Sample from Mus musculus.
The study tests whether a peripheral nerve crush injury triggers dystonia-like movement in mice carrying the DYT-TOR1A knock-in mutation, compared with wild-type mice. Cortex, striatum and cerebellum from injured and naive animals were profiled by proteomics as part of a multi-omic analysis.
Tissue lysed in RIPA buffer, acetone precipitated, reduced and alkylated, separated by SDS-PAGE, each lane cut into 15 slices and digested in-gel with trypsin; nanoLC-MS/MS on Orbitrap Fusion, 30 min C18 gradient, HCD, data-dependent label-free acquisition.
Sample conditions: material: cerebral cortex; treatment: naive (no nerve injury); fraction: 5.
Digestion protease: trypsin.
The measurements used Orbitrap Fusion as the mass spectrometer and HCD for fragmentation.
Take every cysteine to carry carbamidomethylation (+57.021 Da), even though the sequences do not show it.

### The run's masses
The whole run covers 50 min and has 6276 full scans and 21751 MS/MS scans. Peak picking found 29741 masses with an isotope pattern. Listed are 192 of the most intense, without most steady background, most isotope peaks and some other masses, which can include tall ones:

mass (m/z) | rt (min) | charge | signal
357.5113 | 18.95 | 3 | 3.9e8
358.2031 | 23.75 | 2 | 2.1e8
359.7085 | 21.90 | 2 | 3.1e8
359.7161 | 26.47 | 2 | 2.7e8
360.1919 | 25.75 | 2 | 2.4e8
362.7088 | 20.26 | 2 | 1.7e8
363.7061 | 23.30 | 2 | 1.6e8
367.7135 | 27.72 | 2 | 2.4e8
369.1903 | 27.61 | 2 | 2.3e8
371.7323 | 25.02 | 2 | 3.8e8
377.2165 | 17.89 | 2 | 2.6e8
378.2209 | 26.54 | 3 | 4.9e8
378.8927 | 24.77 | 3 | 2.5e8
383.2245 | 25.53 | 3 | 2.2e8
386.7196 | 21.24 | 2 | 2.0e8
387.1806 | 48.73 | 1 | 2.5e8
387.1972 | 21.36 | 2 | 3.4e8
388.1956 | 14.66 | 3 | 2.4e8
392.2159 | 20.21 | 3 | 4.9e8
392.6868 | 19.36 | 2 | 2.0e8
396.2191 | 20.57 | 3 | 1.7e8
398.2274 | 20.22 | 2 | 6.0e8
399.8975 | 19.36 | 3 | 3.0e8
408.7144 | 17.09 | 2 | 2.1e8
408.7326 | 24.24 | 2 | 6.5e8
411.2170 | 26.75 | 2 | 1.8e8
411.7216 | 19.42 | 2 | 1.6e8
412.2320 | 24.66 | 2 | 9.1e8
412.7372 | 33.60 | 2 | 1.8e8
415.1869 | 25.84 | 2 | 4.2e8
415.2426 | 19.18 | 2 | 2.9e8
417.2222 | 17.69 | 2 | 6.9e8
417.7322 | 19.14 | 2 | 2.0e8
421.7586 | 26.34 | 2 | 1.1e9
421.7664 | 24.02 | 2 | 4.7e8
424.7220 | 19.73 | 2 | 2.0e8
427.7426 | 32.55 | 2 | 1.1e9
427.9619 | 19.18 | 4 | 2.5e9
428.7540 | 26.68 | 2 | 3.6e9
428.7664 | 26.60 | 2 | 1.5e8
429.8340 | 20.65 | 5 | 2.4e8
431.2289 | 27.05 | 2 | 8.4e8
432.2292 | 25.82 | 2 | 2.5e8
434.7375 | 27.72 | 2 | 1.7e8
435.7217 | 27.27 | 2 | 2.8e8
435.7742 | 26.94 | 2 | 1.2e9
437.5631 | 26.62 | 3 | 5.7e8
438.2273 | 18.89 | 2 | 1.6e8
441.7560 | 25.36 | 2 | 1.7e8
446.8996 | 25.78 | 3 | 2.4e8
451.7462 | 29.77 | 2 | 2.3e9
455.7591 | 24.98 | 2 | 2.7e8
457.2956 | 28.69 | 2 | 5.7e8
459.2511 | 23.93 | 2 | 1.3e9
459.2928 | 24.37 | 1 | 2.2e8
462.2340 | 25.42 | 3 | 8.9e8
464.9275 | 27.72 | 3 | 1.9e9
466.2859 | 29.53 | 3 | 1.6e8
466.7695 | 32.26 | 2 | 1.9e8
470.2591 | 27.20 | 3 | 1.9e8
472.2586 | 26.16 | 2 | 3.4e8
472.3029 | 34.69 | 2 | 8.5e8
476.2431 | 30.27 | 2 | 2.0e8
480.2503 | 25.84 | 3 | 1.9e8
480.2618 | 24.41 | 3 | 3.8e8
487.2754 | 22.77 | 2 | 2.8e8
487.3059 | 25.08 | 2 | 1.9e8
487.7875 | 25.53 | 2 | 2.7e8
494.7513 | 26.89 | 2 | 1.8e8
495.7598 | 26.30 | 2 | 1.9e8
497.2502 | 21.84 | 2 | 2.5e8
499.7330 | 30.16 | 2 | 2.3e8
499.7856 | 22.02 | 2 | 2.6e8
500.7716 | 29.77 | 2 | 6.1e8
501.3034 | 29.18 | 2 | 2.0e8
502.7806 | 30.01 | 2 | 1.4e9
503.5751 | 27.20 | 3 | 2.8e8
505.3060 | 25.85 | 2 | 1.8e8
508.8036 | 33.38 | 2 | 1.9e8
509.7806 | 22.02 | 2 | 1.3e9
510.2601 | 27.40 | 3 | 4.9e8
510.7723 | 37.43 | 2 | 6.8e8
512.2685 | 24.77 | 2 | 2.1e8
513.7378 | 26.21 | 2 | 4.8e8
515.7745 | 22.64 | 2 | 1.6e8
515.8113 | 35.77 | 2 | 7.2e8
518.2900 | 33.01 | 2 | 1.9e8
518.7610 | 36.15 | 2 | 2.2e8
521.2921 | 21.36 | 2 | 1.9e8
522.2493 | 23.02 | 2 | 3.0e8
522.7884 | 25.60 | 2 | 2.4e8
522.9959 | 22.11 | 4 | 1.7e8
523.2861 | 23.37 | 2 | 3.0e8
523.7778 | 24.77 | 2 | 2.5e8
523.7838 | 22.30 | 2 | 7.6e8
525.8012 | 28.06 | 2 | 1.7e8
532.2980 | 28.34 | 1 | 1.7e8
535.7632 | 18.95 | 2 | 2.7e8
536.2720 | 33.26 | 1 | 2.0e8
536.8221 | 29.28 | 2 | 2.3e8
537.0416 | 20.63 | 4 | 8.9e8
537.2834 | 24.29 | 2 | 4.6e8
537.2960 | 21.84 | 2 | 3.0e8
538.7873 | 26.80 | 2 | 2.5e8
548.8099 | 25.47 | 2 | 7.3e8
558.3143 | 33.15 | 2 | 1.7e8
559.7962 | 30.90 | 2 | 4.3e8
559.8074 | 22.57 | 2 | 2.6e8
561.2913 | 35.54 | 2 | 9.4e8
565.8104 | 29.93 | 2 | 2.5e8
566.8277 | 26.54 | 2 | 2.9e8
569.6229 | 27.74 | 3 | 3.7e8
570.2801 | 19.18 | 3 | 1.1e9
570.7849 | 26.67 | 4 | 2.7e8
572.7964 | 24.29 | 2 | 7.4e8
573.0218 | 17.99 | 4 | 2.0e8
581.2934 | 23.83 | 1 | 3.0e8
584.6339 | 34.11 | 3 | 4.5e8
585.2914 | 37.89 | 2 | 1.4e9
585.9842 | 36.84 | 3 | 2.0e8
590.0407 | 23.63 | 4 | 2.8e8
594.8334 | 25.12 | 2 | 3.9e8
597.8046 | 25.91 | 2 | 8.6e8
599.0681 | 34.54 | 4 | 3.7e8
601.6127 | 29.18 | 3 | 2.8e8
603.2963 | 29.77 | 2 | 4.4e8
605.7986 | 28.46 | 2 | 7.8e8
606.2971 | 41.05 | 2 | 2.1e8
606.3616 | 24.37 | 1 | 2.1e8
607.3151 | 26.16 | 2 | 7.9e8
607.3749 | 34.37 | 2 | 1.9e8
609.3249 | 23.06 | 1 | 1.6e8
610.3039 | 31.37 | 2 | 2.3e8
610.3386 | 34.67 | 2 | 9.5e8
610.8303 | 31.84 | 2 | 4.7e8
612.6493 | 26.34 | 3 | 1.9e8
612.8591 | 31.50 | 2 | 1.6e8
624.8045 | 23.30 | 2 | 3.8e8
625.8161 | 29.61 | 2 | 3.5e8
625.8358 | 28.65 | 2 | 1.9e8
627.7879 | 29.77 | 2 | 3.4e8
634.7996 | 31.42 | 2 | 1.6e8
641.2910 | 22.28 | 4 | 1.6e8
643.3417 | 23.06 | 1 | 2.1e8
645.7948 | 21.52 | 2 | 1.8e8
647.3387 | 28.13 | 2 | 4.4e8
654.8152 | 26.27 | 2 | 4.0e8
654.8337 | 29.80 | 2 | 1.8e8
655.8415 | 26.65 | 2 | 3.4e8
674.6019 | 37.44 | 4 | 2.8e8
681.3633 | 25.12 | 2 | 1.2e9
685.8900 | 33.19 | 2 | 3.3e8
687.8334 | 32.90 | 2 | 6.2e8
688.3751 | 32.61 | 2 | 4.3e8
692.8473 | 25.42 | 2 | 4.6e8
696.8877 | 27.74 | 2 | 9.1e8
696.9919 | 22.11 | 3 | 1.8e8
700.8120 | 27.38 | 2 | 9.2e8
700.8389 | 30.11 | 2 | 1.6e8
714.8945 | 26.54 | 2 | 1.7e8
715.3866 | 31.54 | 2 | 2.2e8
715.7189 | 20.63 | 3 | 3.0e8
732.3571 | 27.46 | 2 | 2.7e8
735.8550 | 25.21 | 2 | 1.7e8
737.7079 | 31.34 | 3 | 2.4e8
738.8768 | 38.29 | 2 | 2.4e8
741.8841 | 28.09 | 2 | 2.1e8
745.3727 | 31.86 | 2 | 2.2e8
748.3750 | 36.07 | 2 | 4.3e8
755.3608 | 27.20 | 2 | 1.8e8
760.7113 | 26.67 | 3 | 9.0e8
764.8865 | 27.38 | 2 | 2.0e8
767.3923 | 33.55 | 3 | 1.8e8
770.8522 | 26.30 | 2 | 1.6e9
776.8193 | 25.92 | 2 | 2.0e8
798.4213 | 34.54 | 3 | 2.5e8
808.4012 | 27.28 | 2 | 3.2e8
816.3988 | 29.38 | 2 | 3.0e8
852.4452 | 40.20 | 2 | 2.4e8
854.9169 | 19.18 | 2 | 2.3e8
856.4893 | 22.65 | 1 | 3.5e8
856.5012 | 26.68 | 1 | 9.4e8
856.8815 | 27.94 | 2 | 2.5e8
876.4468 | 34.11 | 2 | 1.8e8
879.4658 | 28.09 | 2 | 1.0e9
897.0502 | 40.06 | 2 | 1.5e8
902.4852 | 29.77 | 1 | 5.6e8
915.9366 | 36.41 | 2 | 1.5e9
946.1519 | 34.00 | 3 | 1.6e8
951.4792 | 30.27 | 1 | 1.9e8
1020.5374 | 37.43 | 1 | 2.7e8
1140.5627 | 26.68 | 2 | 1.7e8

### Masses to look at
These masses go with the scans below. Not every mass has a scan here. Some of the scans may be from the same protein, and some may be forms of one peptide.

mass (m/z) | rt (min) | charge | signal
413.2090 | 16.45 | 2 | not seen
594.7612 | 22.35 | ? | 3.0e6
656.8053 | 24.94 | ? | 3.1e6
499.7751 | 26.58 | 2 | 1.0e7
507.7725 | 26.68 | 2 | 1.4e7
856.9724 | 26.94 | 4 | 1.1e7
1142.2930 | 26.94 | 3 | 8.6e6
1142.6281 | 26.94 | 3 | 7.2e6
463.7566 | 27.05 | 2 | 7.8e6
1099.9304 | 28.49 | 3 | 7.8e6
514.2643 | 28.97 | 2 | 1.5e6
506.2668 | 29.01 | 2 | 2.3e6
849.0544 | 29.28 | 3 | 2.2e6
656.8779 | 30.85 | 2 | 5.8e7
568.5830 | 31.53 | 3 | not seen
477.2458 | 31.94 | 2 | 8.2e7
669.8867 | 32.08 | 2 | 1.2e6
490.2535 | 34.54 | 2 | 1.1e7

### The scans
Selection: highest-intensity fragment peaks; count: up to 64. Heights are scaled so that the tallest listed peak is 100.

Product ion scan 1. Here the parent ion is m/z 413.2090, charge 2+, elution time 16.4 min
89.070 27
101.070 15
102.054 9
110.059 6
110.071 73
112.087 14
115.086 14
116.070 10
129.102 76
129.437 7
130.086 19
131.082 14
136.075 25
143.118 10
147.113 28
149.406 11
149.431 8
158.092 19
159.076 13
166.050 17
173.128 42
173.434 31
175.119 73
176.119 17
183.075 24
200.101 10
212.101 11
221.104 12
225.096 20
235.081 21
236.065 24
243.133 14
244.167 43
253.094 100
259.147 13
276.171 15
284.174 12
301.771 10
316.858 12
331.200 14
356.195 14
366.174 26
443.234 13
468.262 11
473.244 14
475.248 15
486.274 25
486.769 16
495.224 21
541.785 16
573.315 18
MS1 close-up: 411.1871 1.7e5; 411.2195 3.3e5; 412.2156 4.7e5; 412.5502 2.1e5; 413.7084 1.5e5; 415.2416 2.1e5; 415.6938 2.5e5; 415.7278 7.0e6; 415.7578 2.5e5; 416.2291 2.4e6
Fragment ions: y1 (147.11) | y2 (244.17) | y3 (331.20) | y5 (573.32) | b2 (253.09) | b3 (366.17) | b4 (495.22) | y1-H2O (129.10) | y1-NH3 (130.09) | b2-H2O (235.08) | a2 (225.10) | E immonium (102.05) | H immonium (110.07)
Putative IDs:
  DHIESPK - 0.95

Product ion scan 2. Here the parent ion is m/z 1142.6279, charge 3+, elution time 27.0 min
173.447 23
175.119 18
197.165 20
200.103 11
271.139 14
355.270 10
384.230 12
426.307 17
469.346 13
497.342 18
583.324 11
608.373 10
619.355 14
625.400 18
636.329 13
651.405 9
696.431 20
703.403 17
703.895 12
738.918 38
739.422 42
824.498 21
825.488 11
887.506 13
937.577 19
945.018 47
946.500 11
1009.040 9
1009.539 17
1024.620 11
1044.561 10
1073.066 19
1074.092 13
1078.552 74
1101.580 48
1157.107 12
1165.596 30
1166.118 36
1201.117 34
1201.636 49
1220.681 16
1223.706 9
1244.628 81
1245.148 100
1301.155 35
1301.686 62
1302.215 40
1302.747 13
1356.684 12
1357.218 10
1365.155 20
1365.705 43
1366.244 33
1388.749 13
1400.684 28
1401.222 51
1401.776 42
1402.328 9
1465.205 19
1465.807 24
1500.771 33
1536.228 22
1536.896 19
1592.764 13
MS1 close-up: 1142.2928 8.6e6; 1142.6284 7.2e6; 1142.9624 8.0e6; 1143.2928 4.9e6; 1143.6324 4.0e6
Fragment ions: y1 (175.12) | y8 (887.51) | y11(2+) (619.36) | y13(2+) (703.40) | y14(2+) (738.92) | y18(2+) (945.02) | y19(2+) (1009.04) | y20(2+) (1044.56) | y21(2+) (1073.07) | y22(2+) (1101.58) | y23(2+) (1166.12) | y24(2+) (1201.64) | y25(2+) (1245.15) | y26(2+) (1301.69) | y27(2+) (1365.71) | y28(2+) (1401.22) | y30(2+) (1500.77) | b3 (355.27) | b4 (426.31) | b5 (497.34) | b6 (625.40) | b7 (696.43) | b8 (824.50) | b9 (937.58) | b10 (1024.62) | y11-NH3 (1220.68) | y13-NH3 (1388.75) | y23-H2O(2+) (1157.11) | y27-H2O(2+) (1356.68) | y27-NH3(2+) (1357.22) | b6-NH3 (608.37) | a5 (469.35) | int AQ (200.10) | int AAQ (271.14) | y14(2+)+i (739.42) | y19(2+)+i (1009.54)
Putative IDs:
  KILAAQAQLSAQ[Deamidated]GGAQPSVEAPAPPRPTATQLTR - 0.80
  KILAAQAQLSAQGGAQPSVEAPAPPRPTATQLTR as its M+1 isotope - 0.20

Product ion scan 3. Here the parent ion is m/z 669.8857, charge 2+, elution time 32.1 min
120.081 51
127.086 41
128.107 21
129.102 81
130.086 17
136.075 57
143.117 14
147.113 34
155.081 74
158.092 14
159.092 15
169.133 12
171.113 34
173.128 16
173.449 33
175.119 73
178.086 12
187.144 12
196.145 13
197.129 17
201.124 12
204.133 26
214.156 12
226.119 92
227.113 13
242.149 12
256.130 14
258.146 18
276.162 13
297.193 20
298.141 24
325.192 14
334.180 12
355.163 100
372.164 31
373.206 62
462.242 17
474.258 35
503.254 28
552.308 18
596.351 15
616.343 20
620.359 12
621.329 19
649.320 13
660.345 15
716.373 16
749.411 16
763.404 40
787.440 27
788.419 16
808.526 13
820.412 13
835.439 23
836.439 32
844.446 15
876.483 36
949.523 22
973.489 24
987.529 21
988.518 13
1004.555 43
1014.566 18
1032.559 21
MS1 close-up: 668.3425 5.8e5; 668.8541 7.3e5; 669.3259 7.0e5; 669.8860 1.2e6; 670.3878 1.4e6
Fragment ions: y1 (147.11) | y3 (373.21) | y4 (474.26) | y7 (787.44) | y9 (1014.57) | b2 (155.08) | b3 (226.12) | b4 (325.19) | b6 (552.31) | y1-H2O (129.10) | y1-NH3 (130.09) | y2-H2O (258.15) | b8-NH3 (749.41) | b10-NH3 (949.52) | a2 (127.09) | a4 (297.19) | int AAV (242.15)
Putative IDs:
  [Delta:H(2)C(2)]-GAAVNLTLVTPEK - 0.90

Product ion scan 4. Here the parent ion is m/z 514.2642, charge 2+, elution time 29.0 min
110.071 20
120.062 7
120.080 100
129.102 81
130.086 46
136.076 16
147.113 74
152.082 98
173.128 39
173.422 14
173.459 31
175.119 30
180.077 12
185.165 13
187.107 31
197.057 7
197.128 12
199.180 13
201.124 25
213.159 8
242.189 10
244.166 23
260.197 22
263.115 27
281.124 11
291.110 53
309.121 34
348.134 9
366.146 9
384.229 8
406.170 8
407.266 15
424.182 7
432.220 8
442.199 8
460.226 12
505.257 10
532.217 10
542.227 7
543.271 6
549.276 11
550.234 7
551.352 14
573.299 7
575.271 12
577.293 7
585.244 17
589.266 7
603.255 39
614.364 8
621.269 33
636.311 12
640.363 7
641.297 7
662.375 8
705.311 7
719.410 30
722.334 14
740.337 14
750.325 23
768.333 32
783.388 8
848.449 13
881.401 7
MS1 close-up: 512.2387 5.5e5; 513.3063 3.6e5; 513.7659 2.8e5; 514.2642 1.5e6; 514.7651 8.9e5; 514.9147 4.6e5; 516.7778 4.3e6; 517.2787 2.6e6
Fragment ions: y1 (147.11) | y2 (260.20) | y3 (407.27) | y6 (662.38) | y7 (719.41) | y8 (848.45) | b1 (180.08) | b2 (309.12) | b3 (366.15) | b5 (550.23) | b6 (621.27) | b7 (768.33) | b8 (881.40) | y1-H2O (129.10) | y1-NH3 (130.09) | y2-H2O (242.19) | b2-H2O (291.11) | b3-H2O (348.13) | b5-H2O (532.22) | b6-H2O (603.26) | b7-H2O (750.33) | a1 (152.08) | a2 (281.12) | a7 (740.34) | prec-H2O(2+) (505.26) | H immonium (110.07) | F immonium (120.08)
Putative IDs:
  [Acetyl]-HEGPSAFLK - 0.85

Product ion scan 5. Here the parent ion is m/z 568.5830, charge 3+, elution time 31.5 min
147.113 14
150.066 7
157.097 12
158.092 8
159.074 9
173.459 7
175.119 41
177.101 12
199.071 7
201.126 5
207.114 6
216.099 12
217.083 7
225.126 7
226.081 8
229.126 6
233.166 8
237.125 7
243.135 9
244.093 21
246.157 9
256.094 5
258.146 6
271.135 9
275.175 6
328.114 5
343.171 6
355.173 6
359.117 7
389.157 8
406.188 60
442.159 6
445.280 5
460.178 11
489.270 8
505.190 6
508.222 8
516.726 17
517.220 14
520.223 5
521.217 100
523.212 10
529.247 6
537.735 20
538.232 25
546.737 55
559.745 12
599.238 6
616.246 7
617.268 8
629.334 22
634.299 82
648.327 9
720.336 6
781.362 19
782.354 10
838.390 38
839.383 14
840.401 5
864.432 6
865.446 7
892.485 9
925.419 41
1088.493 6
Fragment ions: y1 (175.12) | y2 (246.16) | y3 (406.19) | y4 (521.22) | y5 (634.30) | y6 (781.36) | y7 (838.39) | y8 (925.42) | y9 (1088.49) | b2 (157.10) | b3 (271.14) | b6 (616.25) | y1-NH3 (158.09) | y2-NH3 (229.13) | y3-NH3 (389.16) | y5-NH3 (617.27) | b6-NH3 (599.24) | int DT-H2O (199.07) | int NE-CO (216.10) | int DT (217.08) | int NE-H2O (226.08) | int NE (244.09) | int NED (359.12)
Putative IDs:
  GVNEDTYSGFLDCAR - 0.99

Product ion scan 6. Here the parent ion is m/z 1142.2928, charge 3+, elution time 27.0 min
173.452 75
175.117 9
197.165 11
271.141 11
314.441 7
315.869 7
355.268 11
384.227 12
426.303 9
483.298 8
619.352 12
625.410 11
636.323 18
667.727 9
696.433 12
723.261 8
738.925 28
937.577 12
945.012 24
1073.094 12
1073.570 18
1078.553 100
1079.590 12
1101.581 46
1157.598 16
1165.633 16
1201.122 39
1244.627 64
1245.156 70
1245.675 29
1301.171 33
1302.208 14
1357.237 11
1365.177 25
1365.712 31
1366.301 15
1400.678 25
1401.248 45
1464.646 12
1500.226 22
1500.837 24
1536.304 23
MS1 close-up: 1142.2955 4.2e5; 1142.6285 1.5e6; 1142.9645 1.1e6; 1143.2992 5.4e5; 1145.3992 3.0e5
Fragment ions: y1 (175.12) | y11(2+) (619.35) | y14(2+) (738.93) | y18(2+) (945.01) | y21(2+) (1073.09) | y22(2+) (1101.58) | y23(2+) (1165.63) | y24(2+) (1201.12) | y25(2+) (1244.63) | y26(2+) (1301.17) | b3 (355.27) | b4 (426.30) | b6 (625.41) | b7 (696.43) | b9 (937.58)
Putative IDs:
  KILAAQAQLSAQGGAQPSVEAPAPPRPTATQLTR - 0.90

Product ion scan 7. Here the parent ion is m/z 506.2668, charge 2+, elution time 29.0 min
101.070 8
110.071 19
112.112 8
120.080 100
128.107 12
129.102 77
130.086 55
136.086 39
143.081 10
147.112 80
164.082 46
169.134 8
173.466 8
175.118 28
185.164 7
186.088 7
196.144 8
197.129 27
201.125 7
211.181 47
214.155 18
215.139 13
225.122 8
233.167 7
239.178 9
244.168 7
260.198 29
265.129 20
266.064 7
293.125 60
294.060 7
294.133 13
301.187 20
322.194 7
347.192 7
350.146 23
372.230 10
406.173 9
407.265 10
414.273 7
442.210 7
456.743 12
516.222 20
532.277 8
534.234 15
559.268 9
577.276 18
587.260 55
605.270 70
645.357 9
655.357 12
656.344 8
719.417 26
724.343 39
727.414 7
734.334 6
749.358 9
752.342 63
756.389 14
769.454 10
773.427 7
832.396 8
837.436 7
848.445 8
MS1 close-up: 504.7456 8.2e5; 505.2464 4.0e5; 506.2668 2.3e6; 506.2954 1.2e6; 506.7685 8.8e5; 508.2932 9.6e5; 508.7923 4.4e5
Against scan 4, this peptide measures about 15.99 Da lighter. The peaks in common include scan 4's y1, y2, y3, y7 and y8. Moved by the same mass: scan 4's b1 to 164.08, b2 to 293.13, b3 to 350.15, b5 to 534.23, b6 to 605.27.
Fragment ions: y1 (147.11) | y2 (260.20) | y3 (407.27) | y7 (719.42) | y8 (848.45) | b1 (164.08) | b2 (293.13) | b3 (350.15) | b5 (534.23) | b6 (605.27) | b7 (752.34) | y1-H2O (129.10) | y1-NH3 (130.09) | y6-NH3 (645.36) | b5-H2O (516.22) | b6-H2O (587.26) | b6-H2O(2+) (294.13) | b7-H2O (734.33) | a1 (136.09) | a2 (265.13) | a6 (577.28) | a7 (724.34) | H immonium (110.07) | F immonium (120.08)
Putative IDs:
  [Delta:H(2)C(2)]-HEGPSAFLK - 0.85

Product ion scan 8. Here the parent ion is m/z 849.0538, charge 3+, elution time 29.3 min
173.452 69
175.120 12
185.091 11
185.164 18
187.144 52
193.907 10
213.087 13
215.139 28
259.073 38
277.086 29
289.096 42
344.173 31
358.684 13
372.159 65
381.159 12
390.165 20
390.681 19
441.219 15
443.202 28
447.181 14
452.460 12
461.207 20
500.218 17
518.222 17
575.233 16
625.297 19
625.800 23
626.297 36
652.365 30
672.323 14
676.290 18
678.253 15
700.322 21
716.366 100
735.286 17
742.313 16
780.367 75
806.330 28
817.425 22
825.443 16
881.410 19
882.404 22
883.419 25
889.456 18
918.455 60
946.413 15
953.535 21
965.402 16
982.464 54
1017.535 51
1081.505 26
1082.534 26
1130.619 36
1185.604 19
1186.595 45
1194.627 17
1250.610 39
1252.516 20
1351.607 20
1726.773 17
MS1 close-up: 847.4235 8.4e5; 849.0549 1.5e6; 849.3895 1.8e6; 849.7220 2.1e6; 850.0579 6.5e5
Fragment ions: y6 (780.37) | y6(2+) (390.68) | y7 (881.41) | y8 (982.46) | y9 (1081.51) | y10 (1194.63) | b2 (277.09) | b3 (390.17) | b4 (461.21) | b5 (518.22) | b6 (678.25) | b7 (735.29) | b8 (806.33) | b2-CH4SO (213.09) | b2-H2O (259.07) | b3-H2O (372.16) | b4-H2O (443.20) | b5-H2O (500.22) | int AGC (289.10)
Putative IDs:
  EM[Oxidation]LAGCGAGTCQVIVTTPM[Dioxidation]EMLK - 0.45
  EM[Oxidation]LAGCGAGTCQVIVTTPMEM[Dioxidation]LK - 0.40

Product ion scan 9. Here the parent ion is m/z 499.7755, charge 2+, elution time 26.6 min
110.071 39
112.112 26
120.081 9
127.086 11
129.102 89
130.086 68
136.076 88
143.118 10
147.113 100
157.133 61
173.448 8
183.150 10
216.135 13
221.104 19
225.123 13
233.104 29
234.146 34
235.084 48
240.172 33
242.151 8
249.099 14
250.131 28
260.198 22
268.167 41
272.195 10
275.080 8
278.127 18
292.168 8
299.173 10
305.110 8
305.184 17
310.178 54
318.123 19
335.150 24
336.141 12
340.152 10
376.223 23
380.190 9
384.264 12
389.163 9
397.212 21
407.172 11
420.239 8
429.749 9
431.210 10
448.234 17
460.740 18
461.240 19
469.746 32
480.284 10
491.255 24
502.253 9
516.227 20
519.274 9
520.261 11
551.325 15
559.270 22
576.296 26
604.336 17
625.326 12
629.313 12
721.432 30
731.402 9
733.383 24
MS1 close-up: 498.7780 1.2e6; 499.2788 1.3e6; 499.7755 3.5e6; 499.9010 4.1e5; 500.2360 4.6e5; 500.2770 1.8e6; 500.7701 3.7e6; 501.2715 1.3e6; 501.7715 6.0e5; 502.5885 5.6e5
Fragment ions: y1 (147.11) | y2 (310.18) | y4 (480.28) | y5 (551.33) | y7 (721.43) | y8(2+) (429.75) | b2 (278.13) | b3 (335.15) | b4 (448.23) | b5 (519.27) | b6 (576.30) | y1-H2O (129.10) | y1-NH3 (130.09) | y2-H2O (292.17) | b3-NH3 (318.12) | b4-NH3 (431.21) | b5-NH3 (502.25) | b6-NH3 (559.27) | a2 (250.13) | a4 (420.24) | int GIA (242.15) | int GIAG (299.17) | H immonium (110.07) | Y immonium (136.08)
Putative IDs:
  [Delta:H(2)C(2)]-NHGIAGLYK - 0.90

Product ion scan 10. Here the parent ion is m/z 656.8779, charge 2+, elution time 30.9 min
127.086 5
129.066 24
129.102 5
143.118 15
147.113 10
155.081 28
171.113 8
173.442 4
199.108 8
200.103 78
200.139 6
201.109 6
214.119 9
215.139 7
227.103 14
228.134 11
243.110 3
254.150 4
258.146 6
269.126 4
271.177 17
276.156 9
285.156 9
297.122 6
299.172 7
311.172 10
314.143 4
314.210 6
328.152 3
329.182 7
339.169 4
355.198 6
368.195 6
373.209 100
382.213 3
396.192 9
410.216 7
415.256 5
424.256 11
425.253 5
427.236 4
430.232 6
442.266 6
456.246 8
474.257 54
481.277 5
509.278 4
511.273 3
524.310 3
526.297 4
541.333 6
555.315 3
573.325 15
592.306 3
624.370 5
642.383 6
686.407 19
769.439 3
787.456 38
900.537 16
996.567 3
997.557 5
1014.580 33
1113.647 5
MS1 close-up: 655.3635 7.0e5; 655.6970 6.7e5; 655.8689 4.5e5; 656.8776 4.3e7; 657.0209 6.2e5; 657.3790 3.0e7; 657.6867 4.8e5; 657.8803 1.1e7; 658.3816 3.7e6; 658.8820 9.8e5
Relative to scan 3, this peptide measures about 26.02 Da lighter. Shared peaks include that scan's y1, y3, y4, y7 and y9. Shifted by that mass: that scan's b2 to 129.07, b3 to 200.10, b4 to 299.17, b6 to 526.30.
Fragment ions: y1 (147.11) | y2 (276.16) | y3 (373.21) | y4 (474.26) | y5 (573.33) | y6 (686.41) | y7 (787.46) | y8 (900.54) | y9 (1014.58) | y10 (1113.65) | b2 (129.07) | b3 (200.10) | b4 (299.17) | b6 (526.30) | y1-H2O (129.10) | y2-H2O (258.15) | y3-H2O (355.20) | y4-H2O (456.25) | y5-H2O (555.32) | y7-H2O (769.44) | y8-NH3(2+) (442.27) | y9-H2O (996.57) | y9-NH3 (997.56) | b5-NH3 (396.19) | b6-NH3 (509.28) | a4 (271.18) | int AV-CO (143.12) | int AV (171.11) | int TP (199.11) | int NL-CO (200.14) | int VN (214.12) | int LT (215.14) | int PE (227.10) | int NL (228.13) | int AVN (285.16) | int NLT-H2O (311.17) | int TLV (314.21) | int TPE (328.15) | int NLT (329.18) | int TLVT (415.26)
Putative IDs:
  GAAVNLTLVTPEK - 0.99

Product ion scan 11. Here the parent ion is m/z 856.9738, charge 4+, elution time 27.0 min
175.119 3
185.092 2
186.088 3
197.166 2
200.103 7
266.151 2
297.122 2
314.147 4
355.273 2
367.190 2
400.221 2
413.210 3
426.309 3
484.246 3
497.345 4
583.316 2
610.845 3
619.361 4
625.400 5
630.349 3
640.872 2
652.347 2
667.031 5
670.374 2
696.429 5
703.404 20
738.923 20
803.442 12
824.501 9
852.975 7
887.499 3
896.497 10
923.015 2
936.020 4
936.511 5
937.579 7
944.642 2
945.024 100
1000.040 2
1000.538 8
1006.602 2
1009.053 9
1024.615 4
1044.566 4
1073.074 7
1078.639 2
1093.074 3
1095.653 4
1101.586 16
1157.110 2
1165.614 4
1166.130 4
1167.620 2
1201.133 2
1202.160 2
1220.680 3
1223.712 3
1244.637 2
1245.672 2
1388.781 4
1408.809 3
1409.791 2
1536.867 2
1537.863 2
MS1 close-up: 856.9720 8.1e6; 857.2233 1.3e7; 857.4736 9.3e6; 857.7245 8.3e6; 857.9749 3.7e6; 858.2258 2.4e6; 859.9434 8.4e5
The same neutral mass as scan 6, at another charge and at about the same time. The peaks in common include that scan's y11(2+), y14(2+), y18(2+), y21(2+), y22(2+), y23(2+), y24(2+) and y25(2+).
Fragment ions: y1 (175.12) | y8 (887.50) | y11(2+) (619.36) | y13(2+) (703.40) | y14(2+) (738.92) | y15(2+) (803.44) | y16(2+) (852.98) | y17(2+) (896.50) | y18(2+) (945.02) | y18(3+) (630.35) | y19(2+) (1009.05) | y20(2+) (1044.57) | y21(2+) (1073.07) | y22(2+) (1101.59) | y23(2+) (1165.61) | y24(2+) (1201.13) | y25(2+) (1244.64) | y30(3+) (1000.54) | b3 (355.27) | b4 (426.31) | b5 (497.35) | b6 (625.40) | b7 (696.43) | b8 (824.50) | b9 (937.58) | b10 (1024.62) | b11 (1095.65) | b12 (1223.71) | b13(2+) (640.87) | b15 (1408.81) | b16 (1536.87) | b29(3+) (936.51) | y11-NH3 (1220.68) | y11-NH3(2+) (610.85) | y13-NH3 (1388.78) | y18-H2O(2+) (936.02) | y19-H2O(2+) (1000.04) | y22-NH3(2+) (1093.07) | y23-NH3(2+) (1157.11) | b10-H2O (1006.60) | b11-NH3 (1078.64) | int PS (185.09) | int QG (186.09) | int AQ (200.10) | int PAP (266.15) | int AQGG (314.15) | int AQLS (400.22) | b16+i (1537.86)
Putative IDs:
  KILAAQAQLSAQGGAQPSVEAPAPPRPTATQLTR - 0.99

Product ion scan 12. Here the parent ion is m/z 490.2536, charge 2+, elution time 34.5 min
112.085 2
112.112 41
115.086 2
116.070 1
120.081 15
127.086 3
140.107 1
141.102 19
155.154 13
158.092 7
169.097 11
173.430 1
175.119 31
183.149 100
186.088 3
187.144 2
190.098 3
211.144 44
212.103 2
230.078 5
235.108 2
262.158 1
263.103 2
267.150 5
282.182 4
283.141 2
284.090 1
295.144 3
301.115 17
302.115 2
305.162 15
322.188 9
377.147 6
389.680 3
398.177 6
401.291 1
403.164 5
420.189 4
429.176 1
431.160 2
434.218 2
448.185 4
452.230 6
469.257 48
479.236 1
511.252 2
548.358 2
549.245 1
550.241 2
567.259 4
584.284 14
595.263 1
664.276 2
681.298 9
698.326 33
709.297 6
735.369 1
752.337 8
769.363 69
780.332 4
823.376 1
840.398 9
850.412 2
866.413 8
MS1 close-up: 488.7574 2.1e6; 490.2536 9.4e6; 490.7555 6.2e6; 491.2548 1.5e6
Fragment ions: y1 (175.12) | y2 (322.19) | y3 (469.26) | y4 (584.28) | y5 (698.33) | y6 (769.36) | y7 (840.40) | b1 (140.11) | b2 (211.14) | b3 (282.18) | b5 (511.25) | y1-NH3 (158.09) | y2-NH3 (305.16) | y3-NH3 (452.23) | y4-NH3 (567.26) | y5-NH3 (681.30) | y6-NH3 (752.34) | y7-NH3 (823.38) | a1 (112.11) | a2 (183.15) | int AN (186.09) | int ND (230.08) | int DF-CO (235.11) | int DF (263.10) | int FF-CO (267.15) | int FF (295.14) | int AND (301.12) | int NDF (377.15) | int ANDF (448.19) | F immonium (120.08)
Putative IDs:
  [Delta:H(2)C(2)]-LAANDFFR - 0.90

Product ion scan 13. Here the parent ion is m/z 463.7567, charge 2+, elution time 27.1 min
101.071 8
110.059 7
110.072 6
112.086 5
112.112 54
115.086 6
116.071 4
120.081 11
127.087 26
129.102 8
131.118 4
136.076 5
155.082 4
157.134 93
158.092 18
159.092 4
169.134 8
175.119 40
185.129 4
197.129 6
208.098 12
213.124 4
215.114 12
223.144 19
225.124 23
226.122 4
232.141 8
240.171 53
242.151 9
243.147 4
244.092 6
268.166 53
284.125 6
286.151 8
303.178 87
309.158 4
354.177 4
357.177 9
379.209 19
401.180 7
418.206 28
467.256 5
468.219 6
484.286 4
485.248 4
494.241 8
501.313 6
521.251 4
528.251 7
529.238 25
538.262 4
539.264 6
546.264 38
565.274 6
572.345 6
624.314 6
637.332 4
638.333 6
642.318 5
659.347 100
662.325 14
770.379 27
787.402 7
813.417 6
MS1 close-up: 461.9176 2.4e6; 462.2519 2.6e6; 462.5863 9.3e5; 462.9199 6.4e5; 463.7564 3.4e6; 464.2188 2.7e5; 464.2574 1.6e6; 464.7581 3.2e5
Fragment ions: y1 (175.12) | y2 (232.14) | y3 (303.18) | y4 (418.21) | y5 (546.26) | y6 (659.35) | y7 (787.40) | b2 (268.17) | y1-NH3 (158.09) | y2-NH3 (215.11) | y3-NH3 (286.15) | y4-NH3 (401.18) | y5-H2O (528.25) | y5-NH3 (529.24) | y6-NH3 (642.32) | y7-NH3 (770.38) | a1 (112.11) | a2 (240.17) | int QL (242.15) | int QD (244.09) | int LQD (357.18) | Q immonium (101.07) | R-NH3 immonium (112.09)
Putative IDs:
  [Delta:H(2)C(2)]-IQLQDAGR - 0.90

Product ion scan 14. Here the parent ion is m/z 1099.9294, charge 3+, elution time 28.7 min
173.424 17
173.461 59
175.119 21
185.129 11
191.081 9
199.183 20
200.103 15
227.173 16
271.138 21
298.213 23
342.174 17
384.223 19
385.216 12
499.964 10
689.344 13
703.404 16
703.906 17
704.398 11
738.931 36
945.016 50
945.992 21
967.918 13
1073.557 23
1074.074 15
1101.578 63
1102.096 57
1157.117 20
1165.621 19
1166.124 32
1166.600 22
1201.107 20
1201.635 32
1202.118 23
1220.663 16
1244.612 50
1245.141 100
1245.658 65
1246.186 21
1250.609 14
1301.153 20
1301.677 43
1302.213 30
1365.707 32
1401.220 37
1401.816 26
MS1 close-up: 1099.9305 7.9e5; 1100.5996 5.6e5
Compared with scan 6, the neutral mass is about 127.09 Da lighter. Shared peaks include that scan's y1, y14(2+) and y18(2+). Shifted by that mass, divided by the ion's charge: scan 6's y23(2+) to 1102.10 (y22(2+) here).
Fragment ions: y1 (175.12) | y13(2+) (703.40) | y14(2+) (738.93) | y18(2+) (945.02) | y21(2+) (1073.56) | y22(2+) (1102.10) | y23(2+) (1166.12) | y24(2+) (1201.64) | y25(2+) (1245.14) | y26(2+) (1301.68) | y27(2+) (1365.71) | y28(2+) (1401.22) | b2 (227.17) | b3 (298.21) | y11-NH3 (1220.66) | y23-H2O(2+) (1157.12) | b26-H2O(2+) (1245.66) | a2 (199.18) | int LA (185.13) | int AQ (200.10) | int AAQ (271.14) | int AAQA (342.17) | int LAAQ (384.22) | y13(2+)+i (703.91)
Putative IDs:
  ILAAQAQLSAQGGAQ[Deamidated]PSVEAPAPPRPTATQLTR - 0.50
  ILAAQAQLSAQ[Deamidated]GGAQPSVEAPAPPRPTATQLTR - 0.35

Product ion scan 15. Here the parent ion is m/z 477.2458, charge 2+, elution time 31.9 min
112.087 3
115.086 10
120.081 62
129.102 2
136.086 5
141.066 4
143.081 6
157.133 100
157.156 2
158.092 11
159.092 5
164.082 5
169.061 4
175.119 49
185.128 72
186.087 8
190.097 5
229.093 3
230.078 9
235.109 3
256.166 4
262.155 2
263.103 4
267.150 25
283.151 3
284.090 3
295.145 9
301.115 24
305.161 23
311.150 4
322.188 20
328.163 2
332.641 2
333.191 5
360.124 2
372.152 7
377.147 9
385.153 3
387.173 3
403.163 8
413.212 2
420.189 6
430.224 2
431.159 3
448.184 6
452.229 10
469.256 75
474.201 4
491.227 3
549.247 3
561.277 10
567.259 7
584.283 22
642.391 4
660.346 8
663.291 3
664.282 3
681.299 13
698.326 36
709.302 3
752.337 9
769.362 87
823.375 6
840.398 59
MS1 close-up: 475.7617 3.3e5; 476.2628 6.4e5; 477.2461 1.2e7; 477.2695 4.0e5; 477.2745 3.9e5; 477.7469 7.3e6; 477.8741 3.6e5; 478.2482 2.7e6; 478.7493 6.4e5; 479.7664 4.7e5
Relative to scan 12, this peptide measures about 26.02 Da lighter. Shared peaks include that scan's y1, y2, y3, y4, y5, y6 and y7. Shifted by that mass: that scan's b2 to 185.13, b3 to 256.17.
Fragment ions: y1 (175.12) | y2 (322.19) | y3 (469.26) | y4 (584.28) | y5 (698.33) | y6 (769.36) | y7 (840.40) | b2 (185.13) | b3 (256.17) | y1-NH3 (158.09) | y2-NH3 (305.16) | y3-NH3 (452.23) | y4-NH3 (567.26) | y5-NH3 (681.30) | y6-NH3 (752.34) | y7-NH3 (823.38) | a2 (157.13) | int AA-CO (115.09) | int AA (143.08) | int AN (186.09) | int ND (230.08) | int DF-CO (235.11) | int DF (263.10) | int FF-CO (267.15) | int FF (295.15) | int AND (301.12) | int AAND (372.15) | int NDF (377.15) | int ANDF (448.18) | R-NH3 immonium (112.09) | F immonium (120.08)
Putative IDs:
  LAANDFFR - 0.99

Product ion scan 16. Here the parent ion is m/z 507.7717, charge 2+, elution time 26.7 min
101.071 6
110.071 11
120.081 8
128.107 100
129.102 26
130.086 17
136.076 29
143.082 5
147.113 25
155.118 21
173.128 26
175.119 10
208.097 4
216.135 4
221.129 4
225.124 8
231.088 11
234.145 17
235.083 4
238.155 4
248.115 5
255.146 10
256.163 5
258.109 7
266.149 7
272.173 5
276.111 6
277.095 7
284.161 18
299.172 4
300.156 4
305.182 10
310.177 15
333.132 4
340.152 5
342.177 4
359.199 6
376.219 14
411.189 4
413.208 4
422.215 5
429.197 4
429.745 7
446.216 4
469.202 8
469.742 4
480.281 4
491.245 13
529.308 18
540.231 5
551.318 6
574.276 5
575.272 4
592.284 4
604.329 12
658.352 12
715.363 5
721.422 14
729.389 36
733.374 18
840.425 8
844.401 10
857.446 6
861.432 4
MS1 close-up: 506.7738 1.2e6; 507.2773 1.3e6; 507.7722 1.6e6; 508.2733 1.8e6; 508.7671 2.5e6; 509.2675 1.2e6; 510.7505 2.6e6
Against scan 9, this peptide measures about 15.99 Da heavier. The peaks in common include that scan's y1, y2, y4, y5, y7 and y8(2+). Shifted by that mass: that scan's b6 to 592.28.
Fragment ions: y1 (147.11) | y2 (310.18) | y4 (480.28) | y5 (551.32) | y7 (721.42) | y8(2+) (429.75) | b6 (592.28) | y1-H2O (129.10) | y1-NH3 (130.09) | b2-H2O (276.11) | b2-NH3 (277.10) | b3-H2O (333.13) | b4-H2O (446.22) | b6-H2O (574.28) | int GIAG (299.17) | H immonium (110.07) | Y immonium (136.08)
Putative IDs:
  [Acetyl]-NHGIAGLYK - 0.90

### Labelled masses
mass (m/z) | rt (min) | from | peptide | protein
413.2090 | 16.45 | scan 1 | DHIESPK | Camsap2
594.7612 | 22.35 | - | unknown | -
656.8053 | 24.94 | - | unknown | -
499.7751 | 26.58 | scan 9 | [Delta:H(2)C(2)]-NHGIAGLYK | Slc25a22
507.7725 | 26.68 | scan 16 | [Acetyl]-NHGIAGLYK | Slc25a22
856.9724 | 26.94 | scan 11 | KILAAQAQLSAQGGAQPSVEAPAPPRPTATQLTR | Slc25a22
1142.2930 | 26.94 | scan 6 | KILAAQAQLSAQGGAQPSVEAPAPPRPTATQLTR | Slc25a22
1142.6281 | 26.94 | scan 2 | KILAAQAQLSAQ[Deamidated]GGAQPSVEAPAPPRPTATQLTR (uncertain) | Slc25a22
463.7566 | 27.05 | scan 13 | [Delta:H(2)C(2)]-IQLQDAGR | Slc25a22 (or a close relative)
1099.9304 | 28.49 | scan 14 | ILAAQAQLSAQGGAQ[Deamidated]PSVEAPAPPRPTATQLTR (site uncertain) | Slc25a22
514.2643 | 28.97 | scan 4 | [Acetyl]-HEGPSAFLK | Slc25a22
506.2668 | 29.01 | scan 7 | [Delta:H(2)C(2)]-HEGPSAFLK | Slc25a22
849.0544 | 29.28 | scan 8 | EM[Oxidation]LAGCGAGTCQVIVTTPM[Dioxidation]EMLK (site uncertain) | Slc25a22
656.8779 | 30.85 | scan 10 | GAAVNLTLVTPEK | Slc25a22 (or a close relative)
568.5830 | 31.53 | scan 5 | GVNEDTYSGFLDCAR | Slc25a22
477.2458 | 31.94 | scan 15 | LAANDFFR | Slc25a22
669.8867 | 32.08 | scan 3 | [Delta:H(2)C(2)]-GAAVNLTLVTPEK | Slc25a22 (or a close relative)
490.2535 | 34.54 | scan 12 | [Delta:H(2)C(2)]-LAANDFFR | Slc25a22

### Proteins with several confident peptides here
- Scans 2, 3, 4, 5, 6, 7, 8, 9, 10, 11, 12, 13, 14, 15 and 16: 9 peptides of Mitochondrial glutamate carrier 1 (Slc25a22, Q9D6M3). These scans cover residues 68-80, 84-91, 106-136, 142-175, 180-188, 259-273 and 278-286 of its 323 residues. 2 of the peptides could also come from a close relative.